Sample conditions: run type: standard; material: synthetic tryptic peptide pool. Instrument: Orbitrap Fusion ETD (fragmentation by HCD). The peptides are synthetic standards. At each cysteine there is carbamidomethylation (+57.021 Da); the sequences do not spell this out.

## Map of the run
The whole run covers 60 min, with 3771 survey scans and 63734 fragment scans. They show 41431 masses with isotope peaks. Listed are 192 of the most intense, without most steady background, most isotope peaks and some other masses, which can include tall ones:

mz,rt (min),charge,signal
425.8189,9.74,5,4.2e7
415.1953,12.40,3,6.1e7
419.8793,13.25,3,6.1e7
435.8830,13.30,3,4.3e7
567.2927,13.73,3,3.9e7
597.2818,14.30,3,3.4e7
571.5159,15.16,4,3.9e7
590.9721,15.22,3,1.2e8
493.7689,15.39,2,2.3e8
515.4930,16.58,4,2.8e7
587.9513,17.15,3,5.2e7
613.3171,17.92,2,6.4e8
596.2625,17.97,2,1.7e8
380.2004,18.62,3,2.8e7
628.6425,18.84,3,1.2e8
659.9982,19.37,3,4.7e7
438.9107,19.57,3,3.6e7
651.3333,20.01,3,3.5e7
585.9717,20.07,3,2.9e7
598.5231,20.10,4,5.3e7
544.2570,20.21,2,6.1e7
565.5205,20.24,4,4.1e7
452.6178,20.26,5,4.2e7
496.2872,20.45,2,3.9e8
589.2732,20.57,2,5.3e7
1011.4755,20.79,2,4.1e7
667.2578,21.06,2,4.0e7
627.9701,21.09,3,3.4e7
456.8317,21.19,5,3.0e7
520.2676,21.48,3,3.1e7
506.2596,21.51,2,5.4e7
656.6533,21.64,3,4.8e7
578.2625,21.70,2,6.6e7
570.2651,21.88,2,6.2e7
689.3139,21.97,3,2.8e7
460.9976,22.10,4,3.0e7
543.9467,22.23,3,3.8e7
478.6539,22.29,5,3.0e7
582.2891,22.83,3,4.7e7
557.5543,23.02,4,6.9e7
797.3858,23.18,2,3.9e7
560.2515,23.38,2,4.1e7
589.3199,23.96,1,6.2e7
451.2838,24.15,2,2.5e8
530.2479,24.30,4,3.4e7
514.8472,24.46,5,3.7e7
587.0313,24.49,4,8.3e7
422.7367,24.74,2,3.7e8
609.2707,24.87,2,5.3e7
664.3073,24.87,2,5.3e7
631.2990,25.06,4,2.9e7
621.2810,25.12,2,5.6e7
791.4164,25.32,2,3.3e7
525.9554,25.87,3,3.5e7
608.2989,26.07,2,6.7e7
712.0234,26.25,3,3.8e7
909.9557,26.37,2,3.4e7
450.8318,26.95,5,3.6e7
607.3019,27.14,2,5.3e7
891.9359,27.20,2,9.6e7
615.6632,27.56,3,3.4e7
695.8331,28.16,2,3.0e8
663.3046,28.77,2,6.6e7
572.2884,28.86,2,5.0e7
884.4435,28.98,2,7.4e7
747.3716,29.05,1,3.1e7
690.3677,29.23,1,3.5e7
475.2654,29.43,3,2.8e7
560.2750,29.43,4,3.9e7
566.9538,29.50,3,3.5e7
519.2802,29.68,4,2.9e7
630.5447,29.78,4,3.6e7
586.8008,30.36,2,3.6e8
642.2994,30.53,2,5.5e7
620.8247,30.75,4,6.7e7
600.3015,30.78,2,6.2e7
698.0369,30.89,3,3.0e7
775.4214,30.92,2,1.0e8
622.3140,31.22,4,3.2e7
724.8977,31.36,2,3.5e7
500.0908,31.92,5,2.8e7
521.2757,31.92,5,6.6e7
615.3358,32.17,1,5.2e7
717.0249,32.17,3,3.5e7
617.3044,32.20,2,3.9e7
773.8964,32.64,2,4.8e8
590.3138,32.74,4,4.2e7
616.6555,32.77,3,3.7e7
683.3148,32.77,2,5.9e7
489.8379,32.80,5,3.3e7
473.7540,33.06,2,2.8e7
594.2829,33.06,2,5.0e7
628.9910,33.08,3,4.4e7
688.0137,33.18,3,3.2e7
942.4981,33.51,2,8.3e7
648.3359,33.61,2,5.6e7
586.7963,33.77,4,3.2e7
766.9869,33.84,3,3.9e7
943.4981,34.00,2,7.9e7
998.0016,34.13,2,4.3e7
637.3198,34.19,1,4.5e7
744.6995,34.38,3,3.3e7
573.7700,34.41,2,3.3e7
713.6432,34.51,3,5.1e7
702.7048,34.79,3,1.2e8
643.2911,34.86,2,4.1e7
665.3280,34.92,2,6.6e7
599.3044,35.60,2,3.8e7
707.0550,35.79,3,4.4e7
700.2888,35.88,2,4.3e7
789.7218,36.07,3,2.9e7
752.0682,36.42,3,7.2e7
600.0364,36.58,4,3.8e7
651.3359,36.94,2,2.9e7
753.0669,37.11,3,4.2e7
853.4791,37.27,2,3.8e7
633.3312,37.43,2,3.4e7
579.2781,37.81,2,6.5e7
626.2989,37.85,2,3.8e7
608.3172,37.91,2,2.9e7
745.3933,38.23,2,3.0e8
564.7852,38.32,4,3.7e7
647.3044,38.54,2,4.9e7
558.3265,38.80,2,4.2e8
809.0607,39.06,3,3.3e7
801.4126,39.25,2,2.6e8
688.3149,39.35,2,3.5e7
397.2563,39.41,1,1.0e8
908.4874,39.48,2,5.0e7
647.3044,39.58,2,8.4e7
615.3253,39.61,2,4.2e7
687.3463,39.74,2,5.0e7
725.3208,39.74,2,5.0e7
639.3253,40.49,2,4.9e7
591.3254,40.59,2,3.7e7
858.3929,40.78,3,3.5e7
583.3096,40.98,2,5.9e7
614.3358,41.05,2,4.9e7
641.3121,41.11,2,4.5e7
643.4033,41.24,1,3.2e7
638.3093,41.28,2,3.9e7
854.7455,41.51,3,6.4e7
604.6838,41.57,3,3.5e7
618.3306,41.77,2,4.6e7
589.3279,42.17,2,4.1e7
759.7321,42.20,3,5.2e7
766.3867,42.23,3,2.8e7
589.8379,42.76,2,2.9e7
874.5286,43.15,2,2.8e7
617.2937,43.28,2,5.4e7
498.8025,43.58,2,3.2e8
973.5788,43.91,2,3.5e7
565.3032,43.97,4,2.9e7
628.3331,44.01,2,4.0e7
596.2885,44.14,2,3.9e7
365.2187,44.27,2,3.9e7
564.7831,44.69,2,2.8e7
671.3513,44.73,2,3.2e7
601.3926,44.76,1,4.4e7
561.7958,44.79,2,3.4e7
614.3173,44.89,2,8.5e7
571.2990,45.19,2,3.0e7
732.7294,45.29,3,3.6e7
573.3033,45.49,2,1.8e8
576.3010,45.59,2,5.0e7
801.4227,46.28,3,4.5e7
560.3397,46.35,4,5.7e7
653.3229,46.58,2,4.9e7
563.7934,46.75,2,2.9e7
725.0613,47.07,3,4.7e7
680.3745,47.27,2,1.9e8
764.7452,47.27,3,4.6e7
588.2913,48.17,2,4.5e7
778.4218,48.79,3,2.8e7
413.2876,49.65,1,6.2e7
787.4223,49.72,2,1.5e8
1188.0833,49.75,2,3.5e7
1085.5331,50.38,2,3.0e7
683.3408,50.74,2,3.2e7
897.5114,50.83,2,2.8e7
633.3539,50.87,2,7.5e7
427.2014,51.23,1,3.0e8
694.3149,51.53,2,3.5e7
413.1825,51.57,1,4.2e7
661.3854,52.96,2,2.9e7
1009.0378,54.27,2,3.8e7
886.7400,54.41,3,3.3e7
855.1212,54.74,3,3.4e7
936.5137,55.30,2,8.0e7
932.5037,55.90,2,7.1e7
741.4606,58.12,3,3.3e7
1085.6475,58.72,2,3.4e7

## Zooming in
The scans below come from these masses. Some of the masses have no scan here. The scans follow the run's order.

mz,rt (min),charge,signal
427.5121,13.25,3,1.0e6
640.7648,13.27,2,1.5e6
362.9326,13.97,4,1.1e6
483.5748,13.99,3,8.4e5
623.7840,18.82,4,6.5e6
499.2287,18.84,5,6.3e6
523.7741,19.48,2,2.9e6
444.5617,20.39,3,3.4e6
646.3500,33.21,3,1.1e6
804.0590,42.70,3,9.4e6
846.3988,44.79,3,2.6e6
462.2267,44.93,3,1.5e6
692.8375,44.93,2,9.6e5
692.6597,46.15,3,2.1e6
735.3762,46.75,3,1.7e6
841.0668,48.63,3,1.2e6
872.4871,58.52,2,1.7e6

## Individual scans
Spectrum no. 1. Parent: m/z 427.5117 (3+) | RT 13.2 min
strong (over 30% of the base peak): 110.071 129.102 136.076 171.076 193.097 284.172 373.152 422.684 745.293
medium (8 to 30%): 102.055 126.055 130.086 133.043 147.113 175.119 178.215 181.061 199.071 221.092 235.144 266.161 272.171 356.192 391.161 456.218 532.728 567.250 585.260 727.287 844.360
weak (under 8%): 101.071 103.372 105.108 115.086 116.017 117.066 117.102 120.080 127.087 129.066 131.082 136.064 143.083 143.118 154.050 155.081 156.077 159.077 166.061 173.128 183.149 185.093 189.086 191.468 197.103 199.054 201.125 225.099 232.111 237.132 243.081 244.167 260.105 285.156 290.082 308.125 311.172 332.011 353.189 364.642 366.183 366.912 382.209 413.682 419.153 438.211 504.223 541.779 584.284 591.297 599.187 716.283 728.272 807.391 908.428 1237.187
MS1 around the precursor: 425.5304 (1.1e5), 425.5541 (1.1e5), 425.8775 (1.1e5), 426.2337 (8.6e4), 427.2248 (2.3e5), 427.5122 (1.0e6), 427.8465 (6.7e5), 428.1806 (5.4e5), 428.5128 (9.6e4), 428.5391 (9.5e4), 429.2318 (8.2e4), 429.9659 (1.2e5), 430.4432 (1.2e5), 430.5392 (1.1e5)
Proposed sequence: ESGYVCEGDHK [secure]
Ions assigned: 136.076: imm(Y), 745.293: y6, 110.071: imm(H), 193.097: int GY-CO, 284.172: y2, 373.152: y6 2+, 422.684: y7 2+, 129.102: y1-H2O, 585.260: y5, 199.071: b2-H2O, 221.092: int GY, 844.360: y7, 456.218: y4, 102.055: a1, 532.728: y9 2+, 133.043: imm(C(cam)), 727.287: y6-H2O, 147.113: y1, 567.250: y5-H2O, 130.086: y1-NH3, 266.161: y2-H2O, 189.086: a2, 438.211: y4-H2O, 308.125: int SGY, 413.682: y7-H2O 2+, 260.105: int VC, 504.223: y8 2+, 728.272: y6-NH3, 364.642: y6-NH3 2+, 419.153: b4-H2O, 290.082: int CE, 232.111: int VC-CO

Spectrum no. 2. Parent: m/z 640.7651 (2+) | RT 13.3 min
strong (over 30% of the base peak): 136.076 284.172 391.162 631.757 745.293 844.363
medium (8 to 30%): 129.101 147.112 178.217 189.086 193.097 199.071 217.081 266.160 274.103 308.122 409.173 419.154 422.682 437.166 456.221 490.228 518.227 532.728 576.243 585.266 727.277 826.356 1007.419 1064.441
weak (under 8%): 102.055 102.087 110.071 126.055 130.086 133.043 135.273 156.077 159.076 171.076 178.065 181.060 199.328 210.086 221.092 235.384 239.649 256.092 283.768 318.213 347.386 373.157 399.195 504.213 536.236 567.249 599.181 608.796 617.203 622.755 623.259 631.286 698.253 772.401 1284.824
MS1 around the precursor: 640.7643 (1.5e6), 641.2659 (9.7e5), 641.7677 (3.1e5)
The same neutral mass as scan 1, at another charge and at about the same time. The peaks in common include that scan's y4, y5, y6, y6 2+, y7, y7 2+, y8 2+ and y9 2+.
Proposed sequence: ESGYVCEGDHK [secure]
Ions assigned: 745.293: y6, 844.363: y7, 631.757: prec-H2O 2+, 136.076: imm(Y), 284.172: y2, 419.154: b4-H2O, 1064.441: y9, 585.266: y5, 532.728: y9 2+, 576.243: y10 2+, 409.173: a4, 274.103: b3, 193.097: int GY-CO, 189.086: a2, 456.221: y4, 437.166: b4, 217.081: b2, 199.071: b2-H2O, 727.277: y6-H2O, 518.227: b5-H2O, 422.682: y7 2+, 147.112: y1, 826.356: y7-H2O, 1007.419: y8, 129.101: y1-H2O, 308.122: int SGY, 266.160: y2-H2O, 256.092: b3-H2O, 567.249: y5-H2O, 373.157: y6 2+, 102.055: a1, 504.213: y8 2+, 130.086: y1-NH3, 221.092: int GY, 110.071: imm(H), 536.236: b5, 399.195: y3, 133.043: imm(C(cam))

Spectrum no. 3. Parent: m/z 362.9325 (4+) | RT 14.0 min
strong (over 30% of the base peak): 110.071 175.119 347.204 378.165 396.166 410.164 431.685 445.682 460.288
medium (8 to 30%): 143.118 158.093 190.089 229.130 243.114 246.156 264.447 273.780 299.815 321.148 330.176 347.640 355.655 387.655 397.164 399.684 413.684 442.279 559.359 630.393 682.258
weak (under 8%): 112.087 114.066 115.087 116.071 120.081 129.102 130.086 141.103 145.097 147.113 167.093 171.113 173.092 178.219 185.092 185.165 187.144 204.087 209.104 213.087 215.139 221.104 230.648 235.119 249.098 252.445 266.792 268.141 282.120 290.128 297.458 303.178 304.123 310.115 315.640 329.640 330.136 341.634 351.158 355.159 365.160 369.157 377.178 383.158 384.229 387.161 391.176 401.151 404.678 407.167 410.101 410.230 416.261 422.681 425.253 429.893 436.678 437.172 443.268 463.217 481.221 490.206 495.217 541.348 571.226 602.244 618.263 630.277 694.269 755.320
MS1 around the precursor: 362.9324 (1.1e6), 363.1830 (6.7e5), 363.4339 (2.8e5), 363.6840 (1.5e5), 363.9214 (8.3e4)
Proposed sequence: PDGHM[Oxidation]QHAVLTAR [secure]
Ions assigned: 460.288: y4, 347.204: y3, 410.164: b7 2+, 110.071: imm(H), 445.682: b8 2+, 175.119: y1, 246.156: y2, 559.359: y5, 630.393: y6, 158.093: y1-NH3, 229.130: y2-NH3, 143.118: int AV-CO, 442.279: y4-H2O, 330.176: y3-NH3, 273.780: b7 3+, 682.258: b6, 173.092: int TA, 213.087: b2, 407.167: b4, 618.263: b6-CH4SO, 436.678: b8-H2O 2+, 145.097: int TA-CO, 204.087: b4 2+, 490.206: b5-CH4SO, 495.217: b9 2+, 384.229: y7 2+, 185.092: a2, 541.348: y5-H2O, 215.139: int LT, 310.115: int DGH, 171.113: int AV, 437.172: b8-NH3 2+, 112.087: imm(R-NH3), 297.458: b8 3+, 187.144: int LT-CO, 755.320: b7-CH4SO, 230.648: y4 2+, 341.634: b6 2+, 209.104: int HA

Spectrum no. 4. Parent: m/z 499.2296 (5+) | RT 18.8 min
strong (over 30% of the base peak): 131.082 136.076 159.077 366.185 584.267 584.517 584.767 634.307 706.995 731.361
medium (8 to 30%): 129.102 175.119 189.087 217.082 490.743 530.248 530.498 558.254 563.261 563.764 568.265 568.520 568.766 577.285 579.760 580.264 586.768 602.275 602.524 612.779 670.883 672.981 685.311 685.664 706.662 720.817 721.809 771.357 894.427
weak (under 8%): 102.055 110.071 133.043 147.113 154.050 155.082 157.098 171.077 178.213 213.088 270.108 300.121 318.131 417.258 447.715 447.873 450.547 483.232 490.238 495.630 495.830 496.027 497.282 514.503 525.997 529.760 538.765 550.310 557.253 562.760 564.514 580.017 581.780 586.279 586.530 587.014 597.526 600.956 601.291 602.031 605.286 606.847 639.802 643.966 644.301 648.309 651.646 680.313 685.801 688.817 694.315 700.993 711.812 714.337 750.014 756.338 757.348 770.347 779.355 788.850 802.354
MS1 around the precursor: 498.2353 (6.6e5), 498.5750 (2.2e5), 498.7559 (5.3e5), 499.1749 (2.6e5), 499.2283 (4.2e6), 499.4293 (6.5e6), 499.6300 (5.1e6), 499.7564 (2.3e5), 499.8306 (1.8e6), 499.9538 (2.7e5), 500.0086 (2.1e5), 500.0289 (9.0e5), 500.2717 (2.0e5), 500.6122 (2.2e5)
Proposed sequence: SASETSEKRPFM[Oxidation]CAYPGCNKR [secure]
Ions assigned: 131.082: a2, 731.361: y6, 366.185: y6 2+, 136.076: imm(Y), 159.077: b2, 706.995: y17 3+ isotope, 634.307: y5, 706.662: y17 3+, 577.285: y4, 175.119: y1, 672.981: y16 3+, 894.427: y7, 558.254: y13 3+, 802.354: y20 3+, 496.027: prec-NH3 5+ isotope, 417.258: y3, 318.131: int SET, 133.043: imm(C(cam)), 644.301: y15 3+ isotope, 714.337: y6-NH3, 495.830: prec-NH3 5+, 483.232: y8 2+, 495.630: prec-H2O 5+, 447.715: y7 2+, 557.253: int PGCNK, 102.055: imm(E), 300.121: int SET-H2O, 643.966: y15 3+, 600.956: y14 3+

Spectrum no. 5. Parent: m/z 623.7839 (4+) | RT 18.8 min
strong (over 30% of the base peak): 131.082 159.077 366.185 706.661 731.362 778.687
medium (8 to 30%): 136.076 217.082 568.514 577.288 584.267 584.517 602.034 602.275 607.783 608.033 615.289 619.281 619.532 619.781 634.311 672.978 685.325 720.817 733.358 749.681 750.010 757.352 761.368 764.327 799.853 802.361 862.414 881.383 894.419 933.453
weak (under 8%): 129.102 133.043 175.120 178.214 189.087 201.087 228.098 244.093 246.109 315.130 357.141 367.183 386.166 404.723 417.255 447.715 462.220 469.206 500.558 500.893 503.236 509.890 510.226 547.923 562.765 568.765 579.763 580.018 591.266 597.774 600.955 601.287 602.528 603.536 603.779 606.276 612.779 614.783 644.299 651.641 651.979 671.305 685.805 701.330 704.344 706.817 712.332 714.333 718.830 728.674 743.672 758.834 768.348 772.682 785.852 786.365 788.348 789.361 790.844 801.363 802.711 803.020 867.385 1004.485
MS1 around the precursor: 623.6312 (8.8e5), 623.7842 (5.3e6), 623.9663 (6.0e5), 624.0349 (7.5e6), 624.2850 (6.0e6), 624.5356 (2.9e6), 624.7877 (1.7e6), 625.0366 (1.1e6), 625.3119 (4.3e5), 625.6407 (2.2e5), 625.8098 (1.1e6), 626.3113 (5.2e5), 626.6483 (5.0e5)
The same neutral mass as scan 4, at another charge and at about the same time. Recurring here: scan 4's y6, y6 2+, y7, y7 2+, y14 3+, y16 3+, y17 3+ and y20 3+.
Proposed sequence: SASETSEKRPFM[Oxidation]CAYPGCNKR [secure]
Ions assigned: 731.362: y6, 778.687: y19 3+, 366.185: y6 2+, 131.082: a2, 159.077: b2, 706.661: y17 3+, 584.517: y19 4+ isotope, 136.076: imm(Y), 584.267: y19 4+, 799.853: b14 2+, 634.311: y5, 750.010: y18 3+ isotope, 607.783: prec-CH4SO 4+, 619.781: prec-NH3 4+ isotope, 608.033: prec-CH4SO 4+ isotope, 619.532: prec-NH3 4+, 619.281: prec-H2O 4+, 802.361: y20 3+, 672.978: y16 3+, 881.383: b15 2+, 602.275: y20 4+ isotope, 577.288: y4, 217.082: int SE, 764.327: b13 2+, 749.681: y18 3+, 602.034: y20 4+, 894.419: y7, 601.287: y14 3+ isotope, 246.109: b3, 189.087: int TS, 175.120: y1, 602.528: y20 4+ 2nd isotope, 758.834: y12 2+, 447.715: y7 2+, 510.226: b13 3+ isotope, 357.141: b4-H2O, 228.098: b3-H2O, 600.955: y14 3+, 417.255: y3, 790.844: b14-H2O 2+, 714.333: y6-NH3, 509.890: b13 3+, 133.043: imm(C(cam))

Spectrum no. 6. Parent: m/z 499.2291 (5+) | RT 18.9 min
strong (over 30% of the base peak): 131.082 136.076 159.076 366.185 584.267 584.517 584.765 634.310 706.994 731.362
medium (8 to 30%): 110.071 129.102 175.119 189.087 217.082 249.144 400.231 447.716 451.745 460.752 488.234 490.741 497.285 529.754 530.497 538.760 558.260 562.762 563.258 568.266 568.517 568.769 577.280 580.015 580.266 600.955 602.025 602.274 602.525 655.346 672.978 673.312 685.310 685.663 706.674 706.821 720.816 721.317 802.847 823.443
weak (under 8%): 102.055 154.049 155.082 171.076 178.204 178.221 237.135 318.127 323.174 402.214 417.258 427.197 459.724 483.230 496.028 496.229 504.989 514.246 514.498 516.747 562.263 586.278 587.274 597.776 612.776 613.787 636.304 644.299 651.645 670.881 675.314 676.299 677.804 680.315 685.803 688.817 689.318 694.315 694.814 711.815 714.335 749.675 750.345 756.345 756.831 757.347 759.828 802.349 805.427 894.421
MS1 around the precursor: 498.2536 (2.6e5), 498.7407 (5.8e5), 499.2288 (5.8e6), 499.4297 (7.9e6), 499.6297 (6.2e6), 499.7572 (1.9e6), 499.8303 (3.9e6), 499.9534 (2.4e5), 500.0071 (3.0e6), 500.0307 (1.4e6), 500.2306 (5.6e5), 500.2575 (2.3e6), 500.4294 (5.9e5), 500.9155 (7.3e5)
The same precursor as scan 4 and at about the same time. The peaks in common include scan 4's y6, y6 2+, y7, y7 2+, y8 2+, y13 3+, y14 3+ and y16 3+.
Proposed sequence: SASETSEKRPFM[Oxidation]CAYPGCNKR [secure]
Ions assigned: 131.082: a2, 731.362: y6, 366.185: y6 2+, 136.076: imm(Y), 159.076: b2, 634.310: y5, 577.280: y4, 563.258: y9 2+, 400.231: y3-NH3, 600.955: y14 3+, 447.716: y7 2+, 558.260: y13 3+, 175.119: y1, 672.978: y16 3+, 894.421: y7, 417.258: y3, 102.055: imm(E), 318.127: int SET, 714.335: y6-NH3, 749.675: y18 3+, 483.230: y8 2+, 675.314: b12-H2O 2+

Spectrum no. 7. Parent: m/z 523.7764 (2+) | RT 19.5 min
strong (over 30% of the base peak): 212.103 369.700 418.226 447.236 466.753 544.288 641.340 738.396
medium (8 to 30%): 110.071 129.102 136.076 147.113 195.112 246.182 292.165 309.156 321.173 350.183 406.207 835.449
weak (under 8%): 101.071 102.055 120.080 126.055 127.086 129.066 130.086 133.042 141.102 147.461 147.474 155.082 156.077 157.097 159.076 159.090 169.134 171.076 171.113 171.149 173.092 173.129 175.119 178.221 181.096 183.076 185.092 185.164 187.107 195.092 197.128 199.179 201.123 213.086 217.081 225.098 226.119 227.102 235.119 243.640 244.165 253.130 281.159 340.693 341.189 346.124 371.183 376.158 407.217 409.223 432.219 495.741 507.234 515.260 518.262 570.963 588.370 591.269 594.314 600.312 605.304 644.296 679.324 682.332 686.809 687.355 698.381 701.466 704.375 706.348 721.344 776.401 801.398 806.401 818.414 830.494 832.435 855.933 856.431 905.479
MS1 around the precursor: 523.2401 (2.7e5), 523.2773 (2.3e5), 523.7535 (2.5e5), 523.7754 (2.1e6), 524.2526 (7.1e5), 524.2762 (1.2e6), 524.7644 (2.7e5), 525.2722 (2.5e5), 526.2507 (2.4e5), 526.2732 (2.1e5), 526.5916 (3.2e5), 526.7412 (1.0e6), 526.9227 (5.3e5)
Proposed sequence: GGPPPPPPPPH [secure]
Ions assigned: 466.753: y9 2+, 641.340: y6, 544.288: y5, 212.103: b3, 418.226: y8 2+, 447.236: y4, 369.700: y7 2+, 738.396: y7, 309.156: b4, 110.071: imm(H), 835.449: y8, 350.183: y3, 195.112: int PP, 292.165: int PPP, 321.173: y6 2+, 406.207: b5, 156.077: y1, 253.130: y2, 515.260: prec-NH3 2+, 155.082: int GP, 127.086: int GP-CO, 281.159: a4, 235.119: y2-H2O, 600.312: b7, 407.217: b5 isotope

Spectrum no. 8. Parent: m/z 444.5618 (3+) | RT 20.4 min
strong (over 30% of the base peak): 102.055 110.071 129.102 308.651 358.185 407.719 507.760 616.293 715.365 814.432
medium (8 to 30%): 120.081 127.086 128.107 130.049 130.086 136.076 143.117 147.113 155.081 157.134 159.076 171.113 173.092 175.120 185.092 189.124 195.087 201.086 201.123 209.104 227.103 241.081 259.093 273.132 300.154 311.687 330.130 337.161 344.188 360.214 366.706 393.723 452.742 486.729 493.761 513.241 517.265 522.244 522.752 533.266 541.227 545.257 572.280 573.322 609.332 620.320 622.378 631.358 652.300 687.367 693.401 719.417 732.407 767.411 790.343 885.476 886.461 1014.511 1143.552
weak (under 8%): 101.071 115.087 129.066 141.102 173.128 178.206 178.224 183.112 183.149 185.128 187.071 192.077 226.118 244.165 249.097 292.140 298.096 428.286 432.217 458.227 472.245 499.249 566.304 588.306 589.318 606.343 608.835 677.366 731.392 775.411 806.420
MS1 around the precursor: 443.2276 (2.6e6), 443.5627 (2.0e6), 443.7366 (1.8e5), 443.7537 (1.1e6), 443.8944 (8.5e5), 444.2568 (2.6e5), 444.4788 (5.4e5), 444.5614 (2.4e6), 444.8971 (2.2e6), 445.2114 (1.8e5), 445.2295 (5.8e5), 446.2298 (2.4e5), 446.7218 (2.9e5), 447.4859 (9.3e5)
Proposed sequence: AHQAHAVVAEEVA [secure]
Ions assigned: 407.719: b8 2+, 358.185: b7 2+, 507.760: b10 2+, 110.071: imm(H), 715.365: b7, 102.055: imm(E), 814.432: b8, 308.651: b6 2+, 616.293: b6, 1014.511: b10, 209.104: b2, 330.130: int AEE, 885.476: b9, 201.086: int AE, 572.280: b11 2+, 259.093: int EE, 189.124: y2, 171.113: y2-H2O, 545.257: b5, 241.081: int EE-H2O, 687.367: a7, 273.132: b5 2+, 300.154: y3-H2O, 173.092: int AE-CO, 1143.552: b11, 517.265: a5, 337.161: b3, 499.249: b10-NH3 2+, 588.306: a6, 101.071: imm(Q)

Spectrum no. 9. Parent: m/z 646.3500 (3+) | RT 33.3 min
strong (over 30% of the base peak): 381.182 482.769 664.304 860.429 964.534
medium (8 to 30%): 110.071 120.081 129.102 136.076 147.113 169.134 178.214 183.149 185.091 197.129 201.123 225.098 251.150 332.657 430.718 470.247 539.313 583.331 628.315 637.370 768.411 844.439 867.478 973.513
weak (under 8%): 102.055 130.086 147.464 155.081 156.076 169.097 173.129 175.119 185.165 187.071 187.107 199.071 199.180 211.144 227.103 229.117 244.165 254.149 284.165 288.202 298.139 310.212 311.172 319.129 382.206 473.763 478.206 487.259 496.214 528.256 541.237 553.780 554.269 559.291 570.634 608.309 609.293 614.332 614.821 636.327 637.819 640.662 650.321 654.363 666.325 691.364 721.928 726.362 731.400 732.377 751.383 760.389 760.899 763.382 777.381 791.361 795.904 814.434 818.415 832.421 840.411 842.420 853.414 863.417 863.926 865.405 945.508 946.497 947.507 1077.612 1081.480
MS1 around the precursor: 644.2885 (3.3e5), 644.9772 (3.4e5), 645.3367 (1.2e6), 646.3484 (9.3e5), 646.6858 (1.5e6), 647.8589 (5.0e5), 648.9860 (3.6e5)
Proposed sequence: SSHPSPAPVLPVNALGHTR [secure]
Ions assigned: 964.534: y9, 664.304: b7, 860.429: b9, 381.182: b8 2+, 482.769: y9 2+, 973.513: b10, 768.411: y7, 110.071: imm(H), 197.129: int PV, 169.134: int PV-CO, 470.247: y4, 332.657: b7 2+, 583.331: y5, 183.149: int LP-CO, 539.313: y10 2+, 225.098: int SH, 430.718: b9 2+, 637.370: y12 2+, 185.091: int PS, 867.478: y8, 310.212: int PVL, 211.144: int LP, 175.119: y1, 1077.612: y10, 947.507: y9-NH3, 832.421: a9, 654.363: y6, 487.259: b10 2+, 311.172: int PVN, 842.420: b9-H2O, 496.214: b5, 945.508: a10, 478.206: b5-H2O, 751.383: y7-NH3, 473.763: y9-H2O 2+, 169.097: int PA, 382.206: int PVNA

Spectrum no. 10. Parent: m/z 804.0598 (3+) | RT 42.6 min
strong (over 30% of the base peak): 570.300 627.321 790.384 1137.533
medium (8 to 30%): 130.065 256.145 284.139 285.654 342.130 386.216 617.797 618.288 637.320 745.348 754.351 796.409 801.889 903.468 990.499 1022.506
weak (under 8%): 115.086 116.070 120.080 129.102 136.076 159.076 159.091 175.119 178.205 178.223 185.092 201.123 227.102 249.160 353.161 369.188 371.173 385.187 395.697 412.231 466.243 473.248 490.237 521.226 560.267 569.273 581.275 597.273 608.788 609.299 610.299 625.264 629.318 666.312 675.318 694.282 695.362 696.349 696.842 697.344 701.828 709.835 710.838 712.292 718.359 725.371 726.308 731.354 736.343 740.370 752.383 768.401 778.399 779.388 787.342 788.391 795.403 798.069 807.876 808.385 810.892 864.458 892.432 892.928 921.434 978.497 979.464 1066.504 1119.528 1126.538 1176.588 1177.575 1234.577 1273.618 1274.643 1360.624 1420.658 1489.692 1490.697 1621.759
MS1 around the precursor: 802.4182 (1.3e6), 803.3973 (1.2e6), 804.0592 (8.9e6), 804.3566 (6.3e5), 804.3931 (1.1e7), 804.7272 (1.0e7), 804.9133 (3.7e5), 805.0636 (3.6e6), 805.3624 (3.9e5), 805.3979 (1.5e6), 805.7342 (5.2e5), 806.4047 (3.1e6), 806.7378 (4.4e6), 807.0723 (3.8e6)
Proposed sequence: ASPRPWTPEDPWSLYGPSPGGR [secure]
Ions assigned: 627.321: y7, 790.384: y8, 570.300: y6, 1137.533: b10, 990.499: y10, 903.468: y9, 796.409: b7, 284.139: int PW, 745.348: b13-H2O 2+, 342.130: int PED, 801.889: b14-H2O 2+, 386.216: y4, 754.351: b13 2+, 1022.506: b9, 256.145: int PW-CO, 617.797: b11 2+, 637.320: y12 2+, 285.654: y6 2+, 710.838: b12 2+, 353.161: int PWS-H2O, 159.091: imm(W), 810.892: b14 2+, 371.173: int PWS, 1273.618: y12, 136.076: imm(Y), 1176.588: y11, 412.231: b4, 1126.538: y20 2+, 560.267: b10-H2O 2+, 778.399: b7-H2O, 369.188: y4-NH3, 892.928: b15 2+ isotope, 1274.643: y12 isotope, 695.362: b6, 610.299: y7-NH3, 1177.575: y11 isotope, 1119.528: b10-H2O, 473.248: y5, 808.385: y15 2+ isotope, 227.102: int PE, 1420.658: b12, 395.697: y8 2+, 892.432: b15 2+, 608.788: b11-H2O 2+, 609.299: b11-H2O 2+ isotope, 159.076: b2, 385.187: int PWT, 807.876: y15 2+, 779.388: b7-NH3, 1489.692: b13-H2O, 701.828: b12-H2O 2+, 625.264: int PEDPW, 185.092: int SP, 569.273: b10 2+, 726.308: int PWTPED, 201.123: int SL, 1234.577: b11, 712.292: int PEDPWS, 175.119: y1

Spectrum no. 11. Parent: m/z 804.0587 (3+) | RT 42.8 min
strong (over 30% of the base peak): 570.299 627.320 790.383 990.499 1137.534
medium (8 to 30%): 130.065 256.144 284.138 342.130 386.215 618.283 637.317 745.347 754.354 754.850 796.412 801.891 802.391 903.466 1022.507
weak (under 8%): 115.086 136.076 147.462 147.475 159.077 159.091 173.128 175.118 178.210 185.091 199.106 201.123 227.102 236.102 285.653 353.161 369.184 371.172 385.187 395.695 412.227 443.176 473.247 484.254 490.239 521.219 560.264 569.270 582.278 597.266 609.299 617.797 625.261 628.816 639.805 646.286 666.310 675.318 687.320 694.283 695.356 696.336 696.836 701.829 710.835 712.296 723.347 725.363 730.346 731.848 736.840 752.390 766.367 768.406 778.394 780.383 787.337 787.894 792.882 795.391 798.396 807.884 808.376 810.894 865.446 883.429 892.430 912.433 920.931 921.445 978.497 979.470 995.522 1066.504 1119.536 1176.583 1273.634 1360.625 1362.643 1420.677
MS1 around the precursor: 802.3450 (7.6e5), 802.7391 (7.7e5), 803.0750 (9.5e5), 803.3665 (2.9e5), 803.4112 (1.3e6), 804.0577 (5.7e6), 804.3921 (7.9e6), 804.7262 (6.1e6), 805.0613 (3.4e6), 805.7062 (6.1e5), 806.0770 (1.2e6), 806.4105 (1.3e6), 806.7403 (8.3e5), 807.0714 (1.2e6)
Same precursor as scan 10 and at about the same time. Shared peaks include scan 10's y8, y8 2+, y9, y10, y11, y12, y12 2+ and y15 2+.
Proposed sequence: ASPRPWTPEDPWSLYGPSPGGR [secure]
Ions assigned: 627.320: y7, 790.383: y8, 570.299: y6, 1137.534: b10, 990.499: y10, 796.412: b7, 903.466: y9, 284.138: int PW, 745.347: b13-H2O 2+, 386.215: y4, 754.850: b13 2+ isotope, 256.144: int PW-CO, 342.130: int PED, 802.391: b14-H2O 2+ isotope, 754.354: b13 2+, 801.891: b14-H2O 2+, 1022.507: b9, 637.317: y12 2+, 159.091: imm(W), 710.835: b12 2+, 617.797: b11 2+, 808.376: y15 2+ isotope, 136.076: imm(Y), 371.172: int PWS, 1176.583: y11, 353.161: int PWS-H2O, 285.653: y6 2+, 778.394: b7-H2O, 1273.634: y12, 412.227: b4, 695.356: b6, 807.884: y15 2+, 810.894: b14 2+, 227.102: int PE, 395.695: y8 2+, 369.184: y4-NH3, 768.406: a7, 473.247: y5, 1420.677: b12, 701.829: b12-H2O 2+, 560.264: b10-H2O 2+, 159.077: b2, 883.429: b15-H2O 2+, 569.270: b10 2+, 892.430: b15 2+, 199.106: int TP, 385.187: int PWT, 625.261: int PEDPW, 780.383: y21 3+, 912.433: b16-NH3 2+, 920.931: b16 2+, 175.118: y1, 484.254: int PWSL, 173.128: int SL-CO, 185.091: int SP, 712.296: int PEDPWS, 443.176: int TPED, 201.123: int SL

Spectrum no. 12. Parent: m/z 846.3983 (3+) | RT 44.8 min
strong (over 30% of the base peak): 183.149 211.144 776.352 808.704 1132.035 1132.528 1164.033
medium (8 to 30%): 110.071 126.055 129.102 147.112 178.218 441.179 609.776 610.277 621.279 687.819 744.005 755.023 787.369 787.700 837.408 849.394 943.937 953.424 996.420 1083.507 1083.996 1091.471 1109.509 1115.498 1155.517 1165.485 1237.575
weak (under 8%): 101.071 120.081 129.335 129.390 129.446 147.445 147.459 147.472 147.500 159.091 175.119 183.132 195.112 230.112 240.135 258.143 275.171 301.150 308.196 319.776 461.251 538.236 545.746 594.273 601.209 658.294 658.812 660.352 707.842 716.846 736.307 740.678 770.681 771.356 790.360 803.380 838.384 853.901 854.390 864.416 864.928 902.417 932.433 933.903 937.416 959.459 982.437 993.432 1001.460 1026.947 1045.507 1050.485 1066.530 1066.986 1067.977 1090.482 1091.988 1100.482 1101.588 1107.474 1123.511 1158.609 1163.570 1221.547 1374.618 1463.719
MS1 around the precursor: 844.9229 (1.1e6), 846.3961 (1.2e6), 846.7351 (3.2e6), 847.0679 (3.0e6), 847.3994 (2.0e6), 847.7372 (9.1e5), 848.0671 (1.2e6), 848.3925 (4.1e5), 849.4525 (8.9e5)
Proposed sequence: LPPPMDCPAALHQLM[Oxidation]LDCWQK [secure]
Ions assigned: 1164.033: y19 2+, 776.352: y19 3+, 1132.528: y19-CH4SO 2+ isotope, 183.149: a2, 808.704: y20 3+, 211.144: b2, 1132.035: y19-CH4SO 2+, 1115.498: y18 2+, 621.279: y4, 441.179: int PPMD, 1109.509: y8, 610.277: y9-H2O 2+, 1237.575: y9, 110.071: imm(H), 1083.996: y18-CH4SO 2+ isotope, 943.937: y15 2+, 1083.507: y18-CH4SO 2+, 1155.517: y19-NH3 2+, 129.102: y1-H2O, 744.005: y18 3+, 687.819: y10 2+, 849.394: y6, 996.420: y7, 147.112: y1, 275.171: y2, 932.433: y7-CH4SO, 308.196: b3, 736.307: y5, 1050.485: b10, 1163.570: b11, 1045.507: y8-CH4SO, 195.112: int PP, 601.209: int PPMDC, 258.143: y2-NH3, 159.091: imm(W), 1123.511: b19-NH3 2+, 1001.460: y16 2+, 1066.986: y17 2+, 1374.618: y10, 461.251: y3, 538.236: int PPPMD, 240.135: int PAA, 101.071: imm(Q)

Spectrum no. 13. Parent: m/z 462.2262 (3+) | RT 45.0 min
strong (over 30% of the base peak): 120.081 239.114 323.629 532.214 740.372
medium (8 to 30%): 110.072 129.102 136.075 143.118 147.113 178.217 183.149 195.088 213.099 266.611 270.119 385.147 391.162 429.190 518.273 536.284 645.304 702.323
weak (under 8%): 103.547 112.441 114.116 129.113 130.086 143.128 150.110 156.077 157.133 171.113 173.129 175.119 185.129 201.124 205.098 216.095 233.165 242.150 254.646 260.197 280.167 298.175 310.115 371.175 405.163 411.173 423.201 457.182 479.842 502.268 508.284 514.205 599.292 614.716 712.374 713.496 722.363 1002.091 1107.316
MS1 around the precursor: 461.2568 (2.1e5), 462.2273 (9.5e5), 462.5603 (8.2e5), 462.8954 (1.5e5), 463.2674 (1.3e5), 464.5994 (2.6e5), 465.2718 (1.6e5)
Proposed sequence: THPSIFGIFDGHG [secure]
Ions assigned: 120.081: imm(F), 532.214: y5, 740.372: b7, 239.114: b2, 702.323: y7, 110.072: imm(H), 385.147: y4, 518.273: b5-H2O, 270.119: y3, 536.284: b5, 213.099: y2, 143.118: int GI-CO, 266.611: y5 2+, 195.088: y2-H2O, 645.304: y6, 514.205: y5-H2O, 722.363: b7-H2O, 310.115: int DGH, 457.182: int FDGH, 423.201: b4, 280.167: int PSI-H2O, 508.284: a5, 502.268: int PSIFG, 298.175: int PSI, 201.124: int SI, 712.374: a7, 171.113: int GI, 173.129: int SI-CO, 205.098: int FG

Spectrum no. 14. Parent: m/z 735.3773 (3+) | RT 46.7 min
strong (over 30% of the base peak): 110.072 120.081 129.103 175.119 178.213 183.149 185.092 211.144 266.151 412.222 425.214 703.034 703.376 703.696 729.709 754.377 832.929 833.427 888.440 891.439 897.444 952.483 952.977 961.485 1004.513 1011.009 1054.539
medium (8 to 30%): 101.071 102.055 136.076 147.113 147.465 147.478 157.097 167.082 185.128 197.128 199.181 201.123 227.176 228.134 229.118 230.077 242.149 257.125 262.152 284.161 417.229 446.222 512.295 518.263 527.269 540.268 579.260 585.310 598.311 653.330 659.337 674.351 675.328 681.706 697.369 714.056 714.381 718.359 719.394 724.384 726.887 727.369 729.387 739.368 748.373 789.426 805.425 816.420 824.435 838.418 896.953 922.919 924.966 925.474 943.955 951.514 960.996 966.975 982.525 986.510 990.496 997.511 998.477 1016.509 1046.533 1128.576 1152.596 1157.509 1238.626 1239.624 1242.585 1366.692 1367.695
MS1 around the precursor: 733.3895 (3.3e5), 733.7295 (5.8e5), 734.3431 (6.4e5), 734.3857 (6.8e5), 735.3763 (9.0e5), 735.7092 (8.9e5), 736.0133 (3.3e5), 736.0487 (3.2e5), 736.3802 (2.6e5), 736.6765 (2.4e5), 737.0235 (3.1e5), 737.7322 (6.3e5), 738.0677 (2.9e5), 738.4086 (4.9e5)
Proposed sequence: PSVQQGLQQSFLHTLDSYR [secure]
Ions assigned: 703.376: y18 3+ isotope, 120.081: imm(F), 888.440: y15-NH3 2+, 952.977: y16-NH3 2+ isotope, 891.439: y7, 185.092: b2, 754.377: y6, 425.214: y3, 110.072: imm(H), 832.929: b15 2+, 175.119: y1, 703.034: y18 3+, 897.444: y15 2+ isotope, 729.709: prec-NH3 3+, 952.483: y16-NH3 2+, 266.151: b3-H2O, 1004.513: y8, 412.222: b4, 136.076: imm(Y), 167.082: b2-H2O, 925.474: b17-NH3 2+, 653.330: y5, 157.097: a2, 824.435: b15-NH3 2+, 896.953: y15 2+, 739.368: y12-NH3 2+, 201.123: int LD-CO, 924.966: b17-H2O 2+, 101.071: imm(Q), 1239.624: y10 isotope, 1238.626: y10, 446.222: y7 2+, 960.996: y16 2+, 257.125: int QQ, 540.268: b5, 675.328: y11-NH3 2+, 228.134: int VQ, 284.161: b3, 242.149: int LQ, 1367.695: y11 isotope, 1366.692: y11, 729.387: prec-H2O 3+, 229.118: int LD, 986.510: y8-H2O

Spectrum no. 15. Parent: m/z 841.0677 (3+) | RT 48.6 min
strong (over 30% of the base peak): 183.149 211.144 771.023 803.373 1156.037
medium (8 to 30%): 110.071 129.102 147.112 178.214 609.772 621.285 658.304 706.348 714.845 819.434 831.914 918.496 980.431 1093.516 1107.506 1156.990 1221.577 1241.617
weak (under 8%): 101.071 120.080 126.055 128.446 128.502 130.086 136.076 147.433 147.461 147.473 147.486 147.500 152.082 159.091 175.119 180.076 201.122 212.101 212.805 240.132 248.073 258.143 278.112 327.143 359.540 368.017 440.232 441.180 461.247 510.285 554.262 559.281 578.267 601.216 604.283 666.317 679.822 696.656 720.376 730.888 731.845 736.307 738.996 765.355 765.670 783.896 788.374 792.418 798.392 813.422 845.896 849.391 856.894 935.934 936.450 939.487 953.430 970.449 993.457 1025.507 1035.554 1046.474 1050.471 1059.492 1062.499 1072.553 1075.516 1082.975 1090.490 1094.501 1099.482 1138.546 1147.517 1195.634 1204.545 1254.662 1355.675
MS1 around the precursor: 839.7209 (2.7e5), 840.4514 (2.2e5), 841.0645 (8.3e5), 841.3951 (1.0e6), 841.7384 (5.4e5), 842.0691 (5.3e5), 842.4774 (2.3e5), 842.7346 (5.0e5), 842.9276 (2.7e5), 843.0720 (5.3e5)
Against scan 12, the neutral mass is about 15.99 Da lighter. The peaks in common include that scan's b2, b10, y1, y3, y4, y5 and y6. Moved by the same mass, divided by the ion's charge: scan 12's y7 to 980.431, y8 to 1093.516, y9 to 1221.577, y10 2+ to 679.822, y15 2+ to 935.934.
Proposed sequence: LPPPMDCPAALHQLMLDCWQK [secure]
Ions assigned: 1156.037: y19 2+, 803.373: y20 3+, 771.023: y19 3+, 183.149: a2, 211.144: b2, 1107.506: y18 2+, 621.285: y4, 129.102: y1-H2O, 110.071: imm(H), 980.431: y7, 1093.516: y8, 147.112: y1, 1221.577: y9, 714.845: b13 2+, 1204.545: y20 2+, 936.450: y15 2+ isotope, 1050.471: b10, 441.180: int PPMD, 679.822: y10 2+, 849.391: y6, 935.934: y15 2+, 736.307: y5, 159.091: imm(W), 1094.501: y8 isotope, 993.457: y16 2+, 1075.516: y8-H2O, 461.247: y3, 798.392: y13-H2O 2+, 1147.517: y19-NH3 2+, 258.143: y2-NH3, 601.216: int PPMDC, 130.086: y1-NH3, 240.132: int PAA, 101.071: imm(Q)

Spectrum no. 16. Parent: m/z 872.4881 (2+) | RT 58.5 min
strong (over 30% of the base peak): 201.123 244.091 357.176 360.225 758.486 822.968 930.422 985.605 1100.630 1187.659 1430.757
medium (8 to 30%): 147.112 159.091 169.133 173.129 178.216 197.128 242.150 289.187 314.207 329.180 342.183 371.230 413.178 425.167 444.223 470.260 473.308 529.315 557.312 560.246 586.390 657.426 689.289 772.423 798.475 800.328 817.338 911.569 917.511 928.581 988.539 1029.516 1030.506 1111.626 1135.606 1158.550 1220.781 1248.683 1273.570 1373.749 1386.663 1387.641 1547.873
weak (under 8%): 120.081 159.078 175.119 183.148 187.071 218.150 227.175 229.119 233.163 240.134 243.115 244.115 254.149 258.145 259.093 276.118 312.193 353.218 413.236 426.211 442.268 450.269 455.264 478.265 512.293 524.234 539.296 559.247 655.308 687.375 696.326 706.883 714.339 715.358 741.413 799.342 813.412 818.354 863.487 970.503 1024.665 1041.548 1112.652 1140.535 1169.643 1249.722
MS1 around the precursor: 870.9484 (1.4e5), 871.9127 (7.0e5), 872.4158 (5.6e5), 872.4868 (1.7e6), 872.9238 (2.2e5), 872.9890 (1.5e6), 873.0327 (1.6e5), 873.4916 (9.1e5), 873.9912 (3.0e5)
Proposed sequence: SLLGWSDGGITALIAAAK [secure]
Ions assigned: 1187.659: y13, 201.123: b2, 1430.757: y15, 985.605: y11, 1100.630: y12, 360.225: y4, 758.486: y8, 173.129: a2, 329.180: int GGIT, 529.315: a5, 371.230: b4, 159.091: imm(W), 473.308: y5, 289.187: y3, 314.207: b3, 657.426: y7, 772.423: y16 2+, 928.581: y10, 1373.749: y14, 557.312: b5, 586.390: y6, 147.112: y1, 911.569: y10-NH3, 444.223: int LGWS, 687.375: y14 2+, 218.150: y2, 1169.643: y13-H2O, 353.218: b4-H2O, 863.487: prec-H2O 2+, 539.296: b5-H2O, 227.175: int LL, 706.883: y15-H2O 2+

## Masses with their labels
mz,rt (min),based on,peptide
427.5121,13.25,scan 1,ESGYVCEGDHK
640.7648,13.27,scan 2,ESGYVCEGDHK
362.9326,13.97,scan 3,PDGHM[Oxidation]QHAVLTAR
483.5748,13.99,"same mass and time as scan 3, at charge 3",PDGHM[Oxidation]QHAVLTAR
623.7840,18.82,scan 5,SASETSEKRPFM[Oxidation]CAYPGCNKR
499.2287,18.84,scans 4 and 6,SASETSEKRPFM[Oxidation]CAYPGCNKR
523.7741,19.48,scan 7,GGPPPPPPPPH
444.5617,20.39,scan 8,AHQAHAVVAEEVA
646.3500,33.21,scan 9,SSHPSPAPVLPVNALGHTR
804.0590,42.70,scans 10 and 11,ASPRPWTPEDPWSLYGPSPGGR
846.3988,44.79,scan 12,LPPPMDCPAALHQLM[Oxidation]LDCWQK
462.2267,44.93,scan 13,THPSIFGIFDGHG
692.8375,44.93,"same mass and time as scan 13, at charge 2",THPSIFGIFDGHG
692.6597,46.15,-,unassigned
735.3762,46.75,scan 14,PSVQQGLQQSFLHTLDSYR
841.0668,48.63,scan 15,LPPPMDCPAALHQLMLDCWQK
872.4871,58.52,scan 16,SLLGWSDGGITALIAAAK